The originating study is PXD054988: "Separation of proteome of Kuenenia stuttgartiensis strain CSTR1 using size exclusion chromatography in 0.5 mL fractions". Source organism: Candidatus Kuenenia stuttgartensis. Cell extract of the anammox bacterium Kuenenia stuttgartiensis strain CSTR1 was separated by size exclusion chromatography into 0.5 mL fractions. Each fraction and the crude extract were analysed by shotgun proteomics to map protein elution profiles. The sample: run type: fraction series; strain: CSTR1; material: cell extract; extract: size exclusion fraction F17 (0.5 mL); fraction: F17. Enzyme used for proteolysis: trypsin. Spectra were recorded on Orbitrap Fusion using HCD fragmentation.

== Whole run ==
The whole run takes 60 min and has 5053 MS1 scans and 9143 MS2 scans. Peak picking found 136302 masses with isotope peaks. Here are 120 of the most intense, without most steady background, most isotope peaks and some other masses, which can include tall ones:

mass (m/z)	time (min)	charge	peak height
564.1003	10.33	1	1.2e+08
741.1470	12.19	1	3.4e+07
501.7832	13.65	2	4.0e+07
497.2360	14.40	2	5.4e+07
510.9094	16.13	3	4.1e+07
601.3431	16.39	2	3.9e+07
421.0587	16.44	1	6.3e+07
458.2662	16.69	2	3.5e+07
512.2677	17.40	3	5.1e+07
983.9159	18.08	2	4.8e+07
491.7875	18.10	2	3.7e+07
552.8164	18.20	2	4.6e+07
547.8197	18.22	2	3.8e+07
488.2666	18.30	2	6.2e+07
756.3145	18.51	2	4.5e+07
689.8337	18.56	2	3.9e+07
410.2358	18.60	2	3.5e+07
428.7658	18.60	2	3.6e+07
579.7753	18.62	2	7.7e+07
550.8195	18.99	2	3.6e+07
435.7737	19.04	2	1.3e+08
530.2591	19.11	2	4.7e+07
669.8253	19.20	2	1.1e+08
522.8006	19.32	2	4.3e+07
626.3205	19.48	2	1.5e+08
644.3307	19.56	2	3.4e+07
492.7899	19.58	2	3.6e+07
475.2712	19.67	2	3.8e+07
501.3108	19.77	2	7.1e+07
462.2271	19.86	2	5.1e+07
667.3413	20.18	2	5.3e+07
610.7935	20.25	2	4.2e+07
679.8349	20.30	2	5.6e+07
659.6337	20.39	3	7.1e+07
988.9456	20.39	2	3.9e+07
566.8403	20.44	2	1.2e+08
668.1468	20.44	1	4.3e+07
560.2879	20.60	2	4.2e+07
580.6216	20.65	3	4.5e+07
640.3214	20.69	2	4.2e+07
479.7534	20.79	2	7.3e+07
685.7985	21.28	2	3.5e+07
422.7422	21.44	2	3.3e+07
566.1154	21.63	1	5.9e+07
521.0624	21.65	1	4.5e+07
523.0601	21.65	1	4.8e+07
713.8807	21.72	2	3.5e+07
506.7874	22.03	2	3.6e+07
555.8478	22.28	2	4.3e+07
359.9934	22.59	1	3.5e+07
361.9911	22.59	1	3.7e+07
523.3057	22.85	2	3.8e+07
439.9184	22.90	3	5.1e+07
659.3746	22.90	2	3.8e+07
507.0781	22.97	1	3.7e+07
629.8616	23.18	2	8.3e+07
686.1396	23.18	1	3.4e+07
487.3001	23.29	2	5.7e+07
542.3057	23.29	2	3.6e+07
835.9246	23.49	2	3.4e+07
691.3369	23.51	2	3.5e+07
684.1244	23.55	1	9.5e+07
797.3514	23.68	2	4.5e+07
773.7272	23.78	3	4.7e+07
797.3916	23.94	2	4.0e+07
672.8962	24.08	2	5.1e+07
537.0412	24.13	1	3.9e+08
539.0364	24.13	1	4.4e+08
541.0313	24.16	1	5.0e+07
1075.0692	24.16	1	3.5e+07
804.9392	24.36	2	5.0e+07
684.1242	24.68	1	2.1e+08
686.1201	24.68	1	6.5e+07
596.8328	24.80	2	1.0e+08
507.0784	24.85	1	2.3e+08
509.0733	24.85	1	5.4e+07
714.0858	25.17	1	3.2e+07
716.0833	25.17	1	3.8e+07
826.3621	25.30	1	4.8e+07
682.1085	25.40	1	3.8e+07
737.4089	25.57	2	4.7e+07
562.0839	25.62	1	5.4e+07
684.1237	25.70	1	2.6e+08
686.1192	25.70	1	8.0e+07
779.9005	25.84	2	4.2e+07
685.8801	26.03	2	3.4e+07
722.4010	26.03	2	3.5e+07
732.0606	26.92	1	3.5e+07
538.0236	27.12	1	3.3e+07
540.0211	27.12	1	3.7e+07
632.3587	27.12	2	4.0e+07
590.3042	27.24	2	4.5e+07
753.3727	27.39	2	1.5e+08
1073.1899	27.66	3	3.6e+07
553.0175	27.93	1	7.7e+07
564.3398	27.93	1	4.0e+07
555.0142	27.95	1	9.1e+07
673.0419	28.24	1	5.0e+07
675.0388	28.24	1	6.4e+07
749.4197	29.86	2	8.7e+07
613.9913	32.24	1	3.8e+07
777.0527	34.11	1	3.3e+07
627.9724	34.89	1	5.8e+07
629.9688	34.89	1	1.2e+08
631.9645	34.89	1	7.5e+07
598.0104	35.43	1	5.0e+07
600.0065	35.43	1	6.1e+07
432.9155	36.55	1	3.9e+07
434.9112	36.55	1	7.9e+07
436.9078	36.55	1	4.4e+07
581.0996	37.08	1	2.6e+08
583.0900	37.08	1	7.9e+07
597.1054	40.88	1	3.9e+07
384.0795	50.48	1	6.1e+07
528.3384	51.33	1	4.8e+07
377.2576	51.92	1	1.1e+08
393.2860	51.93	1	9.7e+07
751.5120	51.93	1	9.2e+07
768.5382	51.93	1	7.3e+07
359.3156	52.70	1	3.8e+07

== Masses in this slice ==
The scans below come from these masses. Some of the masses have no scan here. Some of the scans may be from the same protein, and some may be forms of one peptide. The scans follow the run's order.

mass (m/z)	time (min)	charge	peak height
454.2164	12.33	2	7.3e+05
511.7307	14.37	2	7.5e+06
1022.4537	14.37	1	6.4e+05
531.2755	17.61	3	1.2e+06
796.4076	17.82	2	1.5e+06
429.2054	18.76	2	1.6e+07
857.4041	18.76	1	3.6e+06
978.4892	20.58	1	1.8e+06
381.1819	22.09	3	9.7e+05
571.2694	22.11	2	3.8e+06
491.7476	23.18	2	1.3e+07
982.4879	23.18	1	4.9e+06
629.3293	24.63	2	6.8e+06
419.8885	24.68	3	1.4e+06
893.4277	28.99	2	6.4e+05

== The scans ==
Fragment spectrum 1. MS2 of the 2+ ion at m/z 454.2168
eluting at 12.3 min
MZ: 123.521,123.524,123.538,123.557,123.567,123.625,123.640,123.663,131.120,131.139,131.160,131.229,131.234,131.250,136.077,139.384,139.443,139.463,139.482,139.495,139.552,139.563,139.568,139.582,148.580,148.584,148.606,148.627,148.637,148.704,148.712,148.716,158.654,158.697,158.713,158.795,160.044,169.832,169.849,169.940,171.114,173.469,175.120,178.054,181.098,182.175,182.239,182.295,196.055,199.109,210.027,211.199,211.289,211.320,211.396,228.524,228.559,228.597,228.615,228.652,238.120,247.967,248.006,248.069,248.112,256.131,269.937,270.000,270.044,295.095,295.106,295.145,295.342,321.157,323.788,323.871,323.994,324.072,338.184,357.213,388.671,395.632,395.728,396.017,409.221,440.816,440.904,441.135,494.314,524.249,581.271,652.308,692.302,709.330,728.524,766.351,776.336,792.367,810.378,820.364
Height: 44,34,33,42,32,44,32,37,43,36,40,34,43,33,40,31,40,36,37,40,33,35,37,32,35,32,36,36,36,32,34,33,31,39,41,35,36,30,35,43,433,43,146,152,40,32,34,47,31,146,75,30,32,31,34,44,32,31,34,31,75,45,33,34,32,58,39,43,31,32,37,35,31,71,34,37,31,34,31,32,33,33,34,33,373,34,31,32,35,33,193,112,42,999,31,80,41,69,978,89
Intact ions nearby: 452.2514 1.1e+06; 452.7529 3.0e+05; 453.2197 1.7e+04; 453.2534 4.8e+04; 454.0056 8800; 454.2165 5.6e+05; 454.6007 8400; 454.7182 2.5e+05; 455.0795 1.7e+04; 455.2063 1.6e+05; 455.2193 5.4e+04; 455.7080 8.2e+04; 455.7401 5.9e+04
Shortlist:
1. PTGAGDAYR (confident)
Peak identities:
175.120 → y1
338.184 → y2
409.221 → y3
524.249 → y4
581.271 → y5
652.308 → y6
709.330 → y7
810.378 → y8
199.109 → b2
256.131 → b3
321.157 → y2-NH3
692.302 → y7-NH3
792.367 → y8-H2O
181.098 → b2-H2O
238.120 → b3-H2O
171.114 → a2
136.077 → immonium Y

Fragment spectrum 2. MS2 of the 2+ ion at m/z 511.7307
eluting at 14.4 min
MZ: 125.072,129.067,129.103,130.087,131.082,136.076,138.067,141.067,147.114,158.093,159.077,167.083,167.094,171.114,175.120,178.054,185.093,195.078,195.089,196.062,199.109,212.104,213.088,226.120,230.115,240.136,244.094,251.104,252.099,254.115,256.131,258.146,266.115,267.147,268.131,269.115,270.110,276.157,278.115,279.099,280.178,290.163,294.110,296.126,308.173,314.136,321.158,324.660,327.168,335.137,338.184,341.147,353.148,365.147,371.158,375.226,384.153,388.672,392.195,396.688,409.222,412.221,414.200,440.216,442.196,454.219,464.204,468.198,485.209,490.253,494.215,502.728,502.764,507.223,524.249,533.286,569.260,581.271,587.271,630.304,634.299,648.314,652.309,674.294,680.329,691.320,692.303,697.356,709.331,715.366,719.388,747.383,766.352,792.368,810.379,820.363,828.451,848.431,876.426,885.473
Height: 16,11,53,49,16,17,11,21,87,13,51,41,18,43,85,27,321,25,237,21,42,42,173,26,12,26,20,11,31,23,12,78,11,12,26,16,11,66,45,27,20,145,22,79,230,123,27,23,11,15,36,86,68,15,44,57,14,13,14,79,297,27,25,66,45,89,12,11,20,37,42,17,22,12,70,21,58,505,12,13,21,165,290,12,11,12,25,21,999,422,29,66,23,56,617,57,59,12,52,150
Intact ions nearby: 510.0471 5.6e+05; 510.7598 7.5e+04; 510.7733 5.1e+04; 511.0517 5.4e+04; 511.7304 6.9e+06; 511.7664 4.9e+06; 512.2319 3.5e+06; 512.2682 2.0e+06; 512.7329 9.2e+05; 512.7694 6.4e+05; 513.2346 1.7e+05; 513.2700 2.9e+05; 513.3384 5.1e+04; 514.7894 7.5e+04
Relative to scan 1, this peptide measures about 115.03 Da heavier. Shared peaks include that scan's y1, y2, y3, y4, y5, y6, y7 and y8. Moved by the same mass: scan 1's b2 to 314.136 (b3 here), b3 to 371.158 (b4 here).
Shortlist:
1. DPTGAGDAYR (confident)
Peak identities:
175.120 → y1
338.184 → y2
409.222 → y3
524.249 → y4
581.271 → y5
652.309 → y6
709.331 → y7
810.379 → y8
454.219 → y9²⁺
213.088 → b2
314.136 → b3
371.158 → b4
442.196 → b5
158.093 → y1-NH3
321.158 → y2-NH3
392.195 → y3-NH3
507.223 → y4-NH3
634.299 → y6-H2O
691.320 → y7-H2O
692.303 → y7-NH3
792.368 → y8-H2O
396.688 → y8-H2O²⁺
195.078 → b2-H2O
296.126 → b3-H2O
353.148 → b4-H2O
185.093 → a2
414.200 → a5
502.728 → precursor-H2O²⁺
129.067 → int(GA)
131.082 → int(TG-CO)
141.067 → int(TG-H2O)
159.077 → int(TG)
171.114 → int(PT-CO)
199.109 → int(PT)
212.104 → int(TGA-H2O)
230.115 → int(TGA)
244.094 → int(AGD)
256.131 → int(PTG)
327.168 → int(PTGA)
136.076 → immonium Y
Another precursor seems to contribute: HGIPQDVEK (2+), giving y1 147.114, b2 195.089, y2 276.157, b3 308.173, y3 375.226, y4 490.253, b5 533.286, b6 648.314, y6 715.366, b7 747.383, y7 828.451, b8 876.426, y8 885.473

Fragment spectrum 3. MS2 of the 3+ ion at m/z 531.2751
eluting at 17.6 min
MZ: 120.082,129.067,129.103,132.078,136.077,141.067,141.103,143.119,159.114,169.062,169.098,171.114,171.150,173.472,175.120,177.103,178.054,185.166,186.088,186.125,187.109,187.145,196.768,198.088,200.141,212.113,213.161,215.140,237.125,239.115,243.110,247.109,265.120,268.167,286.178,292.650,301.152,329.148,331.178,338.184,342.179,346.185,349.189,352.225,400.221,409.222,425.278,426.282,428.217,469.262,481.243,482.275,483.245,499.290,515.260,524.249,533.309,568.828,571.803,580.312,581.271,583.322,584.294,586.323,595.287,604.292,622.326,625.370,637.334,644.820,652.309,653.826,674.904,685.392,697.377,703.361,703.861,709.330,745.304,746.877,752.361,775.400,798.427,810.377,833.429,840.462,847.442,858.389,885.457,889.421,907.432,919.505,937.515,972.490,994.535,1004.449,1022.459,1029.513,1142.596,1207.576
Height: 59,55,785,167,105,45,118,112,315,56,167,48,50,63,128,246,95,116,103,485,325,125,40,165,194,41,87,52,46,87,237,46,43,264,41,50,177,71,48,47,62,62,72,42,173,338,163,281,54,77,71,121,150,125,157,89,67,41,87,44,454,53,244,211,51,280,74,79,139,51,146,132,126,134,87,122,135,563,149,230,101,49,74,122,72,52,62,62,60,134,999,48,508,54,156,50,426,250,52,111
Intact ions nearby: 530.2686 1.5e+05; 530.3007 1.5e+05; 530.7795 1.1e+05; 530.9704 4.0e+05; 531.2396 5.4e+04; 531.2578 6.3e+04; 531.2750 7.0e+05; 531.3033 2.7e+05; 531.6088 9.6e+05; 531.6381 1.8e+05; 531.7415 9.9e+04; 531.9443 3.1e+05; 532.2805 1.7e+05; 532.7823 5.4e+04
Against scan 2, this peptide measures about 569.36 Da heavier. Recurring here: scan 2's y1, y2, y3, y4, y5, y6, y7 and y8.
Shortlist:
1. VSVVK[Carbamidomethyl]DPTGAGDAYR (fairly confident)
2. VSVVKD[Carbamidomethyl]PTGAGDAYR (doubtful)
The doubt is over which residue is modified.
Peak identities for the first candidate:
175.120 → y1
338.184 → y2
409.222 → y3
524.249 → y4
581.271 → y5
652.309 → y6
709.330 → y7
810.377 → y8
907.432 → y9
1022.459 → y10
1207.576 → y11
604.292 → y11²⁺
653.826 → y12²⁺
703.361 → y13²⁺
746.877 → y14²⁺
187.109 → b2
286.178 → b3
685.392 → b6
889.421 → y9-H2O
1004.449 → y10-H2O
595.287 → y11-H2O²⁺
644.820 → y12-H2O²⁺
169.098 → b2-H2O
268.167 → b3-H2O
994.535 → b10-NH3
159.114 → a2
129.067 → int(GA)
186.088 → int(GAG)
301.152 → int(K[Carbamidomethyl]D)
400.221 → int(VK[Carbamidomethyl]D)
499.290 → int(VVK[Carbamidomethyl]D)
136.077 → immonium Y
703.861 → y13²⁺+i

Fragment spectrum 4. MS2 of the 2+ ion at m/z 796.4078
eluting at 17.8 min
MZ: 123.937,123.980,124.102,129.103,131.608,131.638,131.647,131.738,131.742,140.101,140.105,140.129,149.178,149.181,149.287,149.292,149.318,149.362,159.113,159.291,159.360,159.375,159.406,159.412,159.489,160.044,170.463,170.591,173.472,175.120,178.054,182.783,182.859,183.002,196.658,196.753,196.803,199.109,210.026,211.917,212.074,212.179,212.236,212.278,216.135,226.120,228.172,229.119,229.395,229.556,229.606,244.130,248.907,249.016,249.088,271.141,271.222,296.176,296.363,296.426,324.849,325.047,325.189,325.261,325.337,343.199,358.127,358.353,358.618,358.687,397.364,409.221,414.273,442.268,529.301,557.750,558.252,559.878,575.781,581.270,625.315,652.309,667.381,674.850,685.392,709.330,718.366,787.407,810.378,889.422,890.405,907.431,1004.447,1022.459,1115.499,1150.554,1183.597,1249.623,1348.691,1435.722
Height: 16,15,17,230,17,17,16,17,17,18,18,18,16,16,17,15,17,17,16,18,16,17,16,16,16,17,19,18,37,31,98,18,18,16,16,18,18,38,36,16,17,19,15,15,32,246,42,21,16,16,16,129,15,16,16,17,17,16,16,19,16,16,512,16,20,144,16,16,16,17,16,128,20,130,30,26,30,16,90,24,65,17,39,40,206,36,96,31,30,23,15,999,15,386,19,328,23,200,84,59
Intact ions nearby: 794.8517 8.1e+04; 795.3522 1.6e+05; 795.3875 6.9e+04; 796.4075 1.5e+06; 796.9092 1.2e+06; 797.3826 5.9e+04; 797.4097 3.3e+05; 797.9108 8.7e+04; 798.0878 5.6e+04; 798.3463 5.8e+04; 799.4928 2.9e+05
The same neutral mass as scan 3, in a different charge state and at about the same time. A modification may sit on another residue here, which would move the fragments between the two sites. Recurring here: that scan's y1, y3, y5, y6, y7, y8, y9 and y10.
Shortlist:
1. [Carbamidomethyl]-VSVVKDPTGAGDAYR (fairly confident)
Peak identities:
175.120 → y1
409.221 → y3
581.270 → y5
652.309 → y6
709.330 → y7
810.378 → y8
907.431 → y9
1022.459 → y10
1150.554 → y11
575.781 → y11²⁺
1249.623 → y12
625.315 → y12²⁺
1348.691 → y13
674.850 → y13²⁺
1435.722 → y14
718.366 → y14²⁺
244.130 → b2
343.199 → b3
442.268 → b4
685.392 → b6
1183.597 → b12
889.422 → y9-H2O
890.405 → y9-NH3
1004.447 → y10-H2O
226.120 → b2-H2O
325.189 → b3-H2O
667.381 → b6-H2O
129.103 → a1
216.135 → a2
414.273 → a4
787.407 → precursor-H2O²⁺
199.109 → int(PT)
228.172 → int(VK)

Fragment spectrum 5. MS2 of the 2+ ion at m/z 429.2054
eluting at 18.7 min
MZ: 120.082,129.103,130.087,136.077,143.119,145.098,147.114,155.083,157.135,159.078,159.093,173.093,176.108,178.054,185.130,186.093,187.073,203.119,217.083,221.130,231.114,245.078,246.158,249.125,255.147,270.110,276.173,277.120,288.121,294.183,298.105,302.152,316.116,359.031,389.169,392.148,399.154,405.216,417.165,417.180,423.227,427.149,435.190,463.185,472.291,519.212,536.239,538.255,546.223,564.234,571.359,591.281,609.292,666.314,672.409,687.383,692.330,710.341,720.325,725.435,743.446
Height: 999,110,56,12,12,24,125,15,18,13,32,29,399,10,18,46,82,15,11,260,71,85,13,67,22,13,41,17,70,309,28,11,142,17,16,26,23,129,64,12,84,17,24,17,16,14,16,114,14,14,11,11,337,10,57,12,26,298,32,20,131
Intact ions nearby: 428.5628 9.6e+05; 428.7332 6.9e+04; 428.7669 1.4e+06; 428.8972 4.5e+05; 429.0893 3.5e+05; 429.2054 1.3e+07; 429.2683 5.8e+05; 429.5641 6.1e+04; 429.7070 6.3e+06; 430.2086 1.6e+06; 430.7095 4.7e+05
Shortlist:
1. FTADEFK (confident)
Peak identities:
147.114 → y1
294.183 → y2
423.227 → y3
538.255 → y4
609.292 → y5
710.341 → y6
249.125 → b2
435.190 → b4
564.234 → b5
129.103 → y1-H2O
130.087 → y1-NH3
276.173 → y2-H2O
405.216 → y3-H2O
591.281 → y5-H2O
692.330 → y6-H2O
231.114 → b2-H2O
302.152 → b3-H2O
417.180 → b4-H2O
546.223 → b5-H2O
221.130 → a2
536.239 → a5
145.098 → int(TA-CO)
155.083 → int(TA-H2O)
159.078 → int(AD-CO)
173.093 → int(TA)
187.073 → int(AD)
217.083 → int(DE-CO)
245.078 → int(DE)
270.110 → int(TAD-H2O)
277.120 → int(EF)
288.121 → int(TAD)
298.105 → int(ADE-H2O)
316.116 → int(ADE)
392.148 → int(DEF)
417.165 → int(TADE)
463.185 → int(ADEF)
120.082 → immonium F

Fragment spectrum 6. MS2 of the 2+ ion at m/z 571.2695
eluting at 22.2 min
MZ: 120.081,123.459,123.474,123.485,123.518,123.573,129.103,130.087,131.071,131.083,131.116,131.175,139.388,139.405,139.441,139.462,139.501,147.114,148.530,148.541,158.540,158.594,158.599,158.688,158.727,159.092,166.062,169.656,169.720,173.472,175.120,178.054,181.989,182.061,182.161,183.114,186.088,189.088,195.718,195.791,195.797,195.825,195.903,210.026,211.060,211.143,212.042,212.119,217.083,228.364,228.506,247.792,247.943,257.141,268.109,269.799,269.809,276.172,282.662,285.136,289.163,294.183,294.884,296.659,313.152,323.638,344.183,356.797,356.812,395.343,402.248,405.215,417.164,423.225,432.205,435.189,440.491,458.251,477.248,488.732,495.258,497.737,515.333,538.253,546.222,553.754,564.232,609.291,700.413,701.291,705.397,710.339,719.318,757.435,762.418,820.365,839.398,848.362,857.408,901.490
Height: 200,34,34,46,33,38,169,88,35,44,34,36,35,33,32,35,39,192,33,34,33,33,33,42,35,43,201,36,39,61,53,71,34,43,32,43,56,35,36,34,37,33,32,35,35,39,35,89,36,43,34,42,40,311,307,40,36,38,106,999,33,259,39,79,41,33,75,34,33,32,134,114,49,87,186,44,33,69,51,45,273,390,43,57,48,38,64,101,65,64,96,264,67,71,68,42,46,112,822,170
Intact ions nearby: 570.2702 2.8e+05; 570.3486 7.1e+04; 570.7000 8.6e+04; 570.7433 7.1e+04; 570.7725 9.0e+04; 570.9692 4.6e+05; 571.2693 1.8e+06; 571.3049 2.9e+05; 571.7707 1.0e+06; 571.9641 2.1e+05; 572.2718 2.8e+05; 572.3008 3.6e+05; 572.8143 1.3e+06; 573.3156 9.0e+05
Relative to scan 5, this peptide measures about 284.13 Da heavier. Shared peaks include scan 5's y1, y2, y3, y4, y5 and y6. Moved by the same mass: scan 5's b4 to 719.318 (b6 here), b5 to 848.362 (b7 here).
Shortlist:
1. FHFTADEFK (confident)
Peak identities:
147.114 → y1
294.183 → y2
423.225 → y3
538.253 → y4
609.291 → y5
710.339 → y6
857.408 → y7
497.737 → y8²⁺
285.136 → b2
432.205 → b3
719.318 → b6
848.362 → b7
129.103 → y1-H2O
130.087 → y1-NH3
276.172 → y2-H2O
405.215 → y3-H2O
839.398 → y7-H2O
488.732 → y8-H2O²⁺
257.141 → a2
820.365 → a7
417.164 → int(TADE)
435.189 → int(FTAD)
120.081 → immonium F

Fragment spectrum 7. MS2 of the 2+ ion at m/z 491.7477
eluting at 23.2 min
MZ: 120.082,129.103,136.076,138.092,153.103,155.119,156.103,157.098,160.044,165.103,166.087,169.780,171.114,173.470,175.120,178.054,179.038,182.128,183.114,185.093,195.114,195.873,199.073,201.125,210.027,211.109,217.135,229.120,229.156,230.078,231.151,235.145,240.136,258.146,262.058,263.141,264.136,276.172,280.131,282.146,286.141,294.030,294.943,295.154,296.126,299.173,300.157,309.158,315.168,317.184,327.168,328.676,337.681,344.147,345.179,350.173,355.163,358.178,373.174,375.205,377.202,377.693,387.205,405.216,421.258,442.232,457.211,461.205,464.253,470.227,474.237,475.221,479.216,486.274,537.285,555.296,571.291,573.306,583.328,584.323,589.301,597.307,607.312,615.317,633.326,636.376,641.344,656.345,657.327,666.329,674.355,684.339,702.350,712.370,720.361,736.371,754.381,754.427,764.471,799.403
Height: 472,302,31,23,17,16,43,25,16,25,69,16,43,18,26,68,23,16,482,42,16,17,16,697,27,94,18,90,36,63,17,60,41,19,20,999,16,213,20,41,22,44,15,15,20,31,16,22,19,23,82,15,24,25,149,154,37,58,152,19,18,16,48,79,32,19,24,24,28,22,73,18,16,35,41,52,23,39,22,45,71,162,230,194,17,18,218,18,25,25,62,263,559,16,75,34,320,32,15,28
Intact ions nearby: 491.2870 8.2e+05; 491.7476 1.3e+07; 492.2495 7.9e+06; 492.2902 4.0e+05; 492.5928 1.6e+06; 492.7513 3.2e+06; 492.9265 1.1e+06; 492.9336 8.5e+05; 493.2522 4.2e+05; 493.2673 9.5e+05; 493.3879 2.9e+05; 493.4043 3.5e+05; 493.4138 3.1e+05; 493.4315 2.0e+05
Shortlist:
1. EVFKESPF (confident)
Peak identities:
166.087 → y1
263.141 → y2
350.173 → y3
479.216 → y4
607.312 → y5
754.381 → y6
377.693 → y6²⁺
229.120 → b2
633.326 → b5
720.361 → b6
461.205 → y4-H2O
589.301 → y5-H2O
295.154 → y5-H2O²⁺
736.371 → y6-H2O
211.109 → b2-H2O
358.178 → b3-H2O
486.274 → b4-H2O
615.317 → b5-H2O
702.350 → b6-H2O
799.403 → b7-H2O
201.125 → a2
157.098 → int(SP-CO)
185.093 → int(SP)
240.136 → int(KE-H2O)
258.146 → int(KE)
276.172 → int(FK)
327.168 → int(KES-H2O)
345.179 → int(KES)
387.205 → int(FKE-H2O)
405.216 → int(FKE)
442.232 → int(KESP)
120.082 → immonium F

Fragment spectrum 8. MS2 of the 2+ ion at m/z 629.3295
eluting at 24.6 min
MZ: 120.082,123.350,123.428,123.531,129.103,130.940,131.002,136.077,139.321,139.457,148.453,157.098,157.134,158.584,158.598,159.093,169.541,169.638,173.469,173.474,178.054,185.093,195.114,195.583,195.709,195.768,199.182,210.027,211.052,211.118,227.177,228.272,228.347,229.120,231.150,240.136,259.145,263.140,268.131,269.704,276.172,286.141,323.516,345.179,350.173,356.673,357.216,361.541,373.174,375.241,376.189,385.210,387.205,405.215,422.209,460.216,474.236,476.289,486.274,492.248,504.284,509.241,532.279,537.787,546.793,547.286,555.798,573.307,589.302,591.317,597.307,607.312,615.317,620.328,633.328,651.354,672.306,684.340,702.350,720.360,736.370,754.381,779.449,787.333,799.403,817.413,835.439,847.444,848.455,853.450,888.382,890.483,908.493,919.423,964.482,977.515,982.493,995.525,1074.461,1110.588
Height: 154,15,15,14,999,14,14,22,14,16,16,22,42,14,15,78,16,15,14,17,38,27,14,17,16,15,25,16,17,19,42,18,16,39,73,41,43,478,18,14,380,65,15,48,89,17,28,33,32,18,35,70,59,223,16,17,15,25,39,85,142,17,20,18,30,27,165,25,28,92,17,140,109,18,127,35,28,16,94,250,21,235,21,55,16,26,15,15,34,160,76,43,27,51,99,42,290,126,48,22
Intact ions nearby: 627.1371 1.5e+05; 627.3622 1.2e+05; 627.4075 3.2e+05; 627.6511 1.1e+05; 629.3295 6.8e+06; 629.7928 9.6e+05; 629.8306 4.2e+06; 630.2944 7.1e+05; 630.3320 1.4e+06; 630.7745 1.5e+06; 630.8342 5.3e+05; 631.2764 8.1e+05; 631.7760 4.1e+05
Relative to scan 7, this peptide measures about 275.16 Da heavier. Shared peaks include scan 7's y2, y3, y5 and y6. Moved by the same mass: scan 7's b2 to 504.284 (b4 here), b5 to 908.493 (b7 here), b6 to 995.525 (b8 here).
Shortlist:
1. FKEVFKESPF (confident)
Peak identities:
263.140 → y2
350.173 → y3
607.312 → y5
754.381 → y6
853.450 → y7
982.493 → y8
1110.588 → y9
555.798 → y9²⁺
276.172 → b2
405.215 → b3
504.284 → b4
651.354 → b5
779.449 → b6
908.493 → b7
995.525 → b8
546.793 → b9²⁺
589.302 → y5-H2O
736.370 → y6-H2O
835.439 → y7-H2O
964.482 → y8-H2O
547.286 → y9-NH3²⁺
259.145 → b2-NH3
387.205 → b3-H2O
486.274 → b4-H2O
890.483 → b7-H2O
977.515 → b8-H2O
537.787 → b9-H2O²⁺
476.289 → a4
620.328 → precursor-H2O²⁺
157.098 → int(SP-CO)
185.093 → int(SP)
229.120 → int(EV)
345.179 → int(KES)
357.216 → int(KEV)
375.241 → int(VFK)
376.189 → int(EVF)
492.248 → int(FKES)
120.082 → immonium F
Another precursor seems to contribute: ALWTDYSGMSK (2+), giving y4 422.209, y5 509.241, y6 672.306, y7 787.333, y8 888.382, y9 1074.461

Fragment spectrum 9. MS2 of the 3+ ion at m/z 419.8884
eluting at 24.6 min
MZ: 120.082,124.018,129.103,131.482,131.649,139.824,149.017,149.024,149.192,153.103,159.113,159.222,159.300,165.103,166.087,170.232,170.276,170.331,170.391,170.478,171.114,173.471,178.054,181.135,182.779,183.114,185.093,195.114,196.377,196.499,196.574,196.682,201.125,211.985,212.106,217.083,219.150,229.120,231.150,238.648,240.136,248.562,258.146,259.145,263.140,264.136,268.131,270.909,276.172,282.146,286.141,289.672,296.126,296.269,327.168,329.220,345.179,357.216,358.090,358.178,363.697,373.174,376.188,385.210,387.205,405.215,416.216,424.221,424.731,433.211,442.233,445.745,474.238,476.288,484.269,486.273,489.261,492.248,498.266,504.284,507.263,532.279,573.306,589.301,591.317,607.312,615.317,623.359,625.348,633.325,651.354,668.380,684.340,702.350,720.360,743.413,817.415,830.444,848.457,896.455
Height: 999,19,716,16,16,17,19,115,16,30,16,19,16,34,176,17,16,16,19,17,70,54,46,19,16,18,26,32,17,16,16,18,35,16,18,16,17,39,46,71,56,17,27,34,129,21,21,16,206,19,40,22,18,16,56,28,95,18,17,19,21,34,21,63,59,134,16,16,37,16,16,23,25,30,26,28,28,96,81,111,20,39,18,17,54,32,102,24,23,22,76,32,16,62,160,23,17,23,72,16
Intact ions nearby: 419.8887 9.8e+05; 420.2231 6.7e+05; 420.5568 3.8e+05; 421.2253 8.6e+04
Same neutral mass as scan 8, at another charge and at about the same time. Shared peaks include scan 8's b2, b3, b4, b5, y2 and y5.
Shortlist:
1. FKEVFKESPF (confident)
Peak identities:
166.087 → y1
263.140 → y2
607.312 → y5
276.172 → b2
405.215 → b3
504.284 → b4
651.354 → b5
498.266 → b8²⁺
589.301 → y5-H2O
259.145 → b2-NH3
387.205 → b3-H2O
486.273 → b4-H2O
445.745 → b7-H2O²⁺
489.261 → b8-H2O²⁺
476.288 → a4
623.359 → a5
327.168 → int(KES-H2O)
345.179 → int(KES)
357.216 → int(KEV)
358.178 → int(EVF-H2O)
376.188 → int(EVF)
442.233 → int(KESP)
492.248 → int(FKES)
120.082 → immonium F

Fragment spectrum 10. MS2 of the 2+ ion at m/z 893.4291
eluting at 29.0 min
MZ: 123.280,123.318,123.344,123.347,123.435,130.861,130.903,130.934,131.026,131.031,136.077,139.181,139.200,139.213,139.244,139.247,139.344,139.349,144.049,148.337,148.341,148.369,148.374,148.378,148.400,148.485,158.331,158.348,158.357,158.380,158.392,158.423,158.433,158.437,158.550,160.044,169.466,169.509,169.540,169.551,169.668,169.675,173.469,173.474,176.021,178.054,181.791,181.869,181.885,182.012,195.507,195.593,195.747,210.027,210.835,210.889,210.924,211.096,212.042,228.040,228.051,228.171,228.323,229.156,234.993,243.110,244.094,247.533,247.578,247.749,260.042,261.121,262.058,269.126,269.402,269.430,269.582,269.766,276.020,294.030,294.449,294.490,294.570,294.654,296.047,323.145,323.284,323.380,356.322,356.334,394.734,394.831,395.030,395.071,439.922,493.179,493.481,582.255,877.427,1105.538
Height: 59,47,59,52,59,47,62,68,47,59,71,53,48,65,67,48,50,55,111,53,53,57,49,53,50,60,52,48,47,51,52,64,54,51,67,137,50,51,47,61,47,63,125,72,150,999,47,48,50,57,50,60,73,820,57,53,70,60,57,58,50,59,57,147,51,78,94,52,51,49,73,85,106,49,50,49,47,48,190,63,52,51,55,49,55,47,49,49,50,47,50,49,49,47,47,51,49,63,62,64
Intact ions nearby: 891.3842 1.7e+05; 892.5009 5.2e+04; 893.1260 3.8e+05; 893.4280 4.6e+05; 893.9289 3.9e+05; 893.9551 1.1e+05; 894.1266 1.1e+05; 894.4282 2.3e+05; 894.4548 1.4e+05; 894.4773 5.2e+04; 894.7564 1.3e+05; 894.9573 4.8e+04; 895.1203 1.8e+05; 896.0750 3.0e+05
Shortlist:
1. IGAVC[Carbamidomethyl]AAYAVEVYGTQN (tentative)
Peak identities:
261.121 → y2
582.255 → y5
877.427 → b9
1105.538 → b11
243.110 → y2-H2O
244.094 → y2-NH3
136.077 → immonium Y

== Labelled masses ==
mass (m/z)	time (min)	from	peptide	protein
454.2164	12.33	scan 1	PTGAGDAYR	rbsK
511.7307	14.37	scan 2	DPTGAGDAYR	rbsK
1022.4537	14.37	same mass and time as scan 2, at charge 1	DPTGAGDAYR	rbsK
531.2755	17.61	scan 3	VSVVK[Carbamidomethyl]DPTGAGDAYR (site uncertain)	rbsK
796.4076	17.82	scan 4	[Carbamidomethyl]-VSVVKDPTGAGDAYR	rbsK
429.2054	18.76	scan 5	FTADEFK	rbsK
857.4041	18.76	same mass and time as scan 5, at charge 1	FTADEFK	rbsK
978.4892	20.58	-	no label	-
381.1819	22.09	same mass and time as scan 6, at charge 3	FHFTADEFK	rbsK
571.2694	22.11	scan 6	FHFTADEFK	rbsK
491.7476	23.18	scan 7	EVFKESPF	rbsK
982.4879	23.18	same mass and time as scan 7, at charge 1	EVFKESPF	rbsK
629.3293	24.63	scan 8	FKEVFKESPF	rbsK
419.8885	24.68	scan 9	FKEVFKESPF	rbsK
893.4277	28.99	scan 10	IGAVC[Carbamidomethyl]AAYAVEVYGTQN (uncertain)	rbsK, if the peptide is right

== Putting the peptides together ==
- Scans 1, 2, 3, 4, 5, 6, 7, 8 and 9: 7 peptides of Putative ribokinase RbsK (rbsK, Q1PYW4, Kuenenia stuttgartiensis). These scans cover residues 246-260, 296-304 and 307-316 of its 316 residues. Scan 10 may belong here too.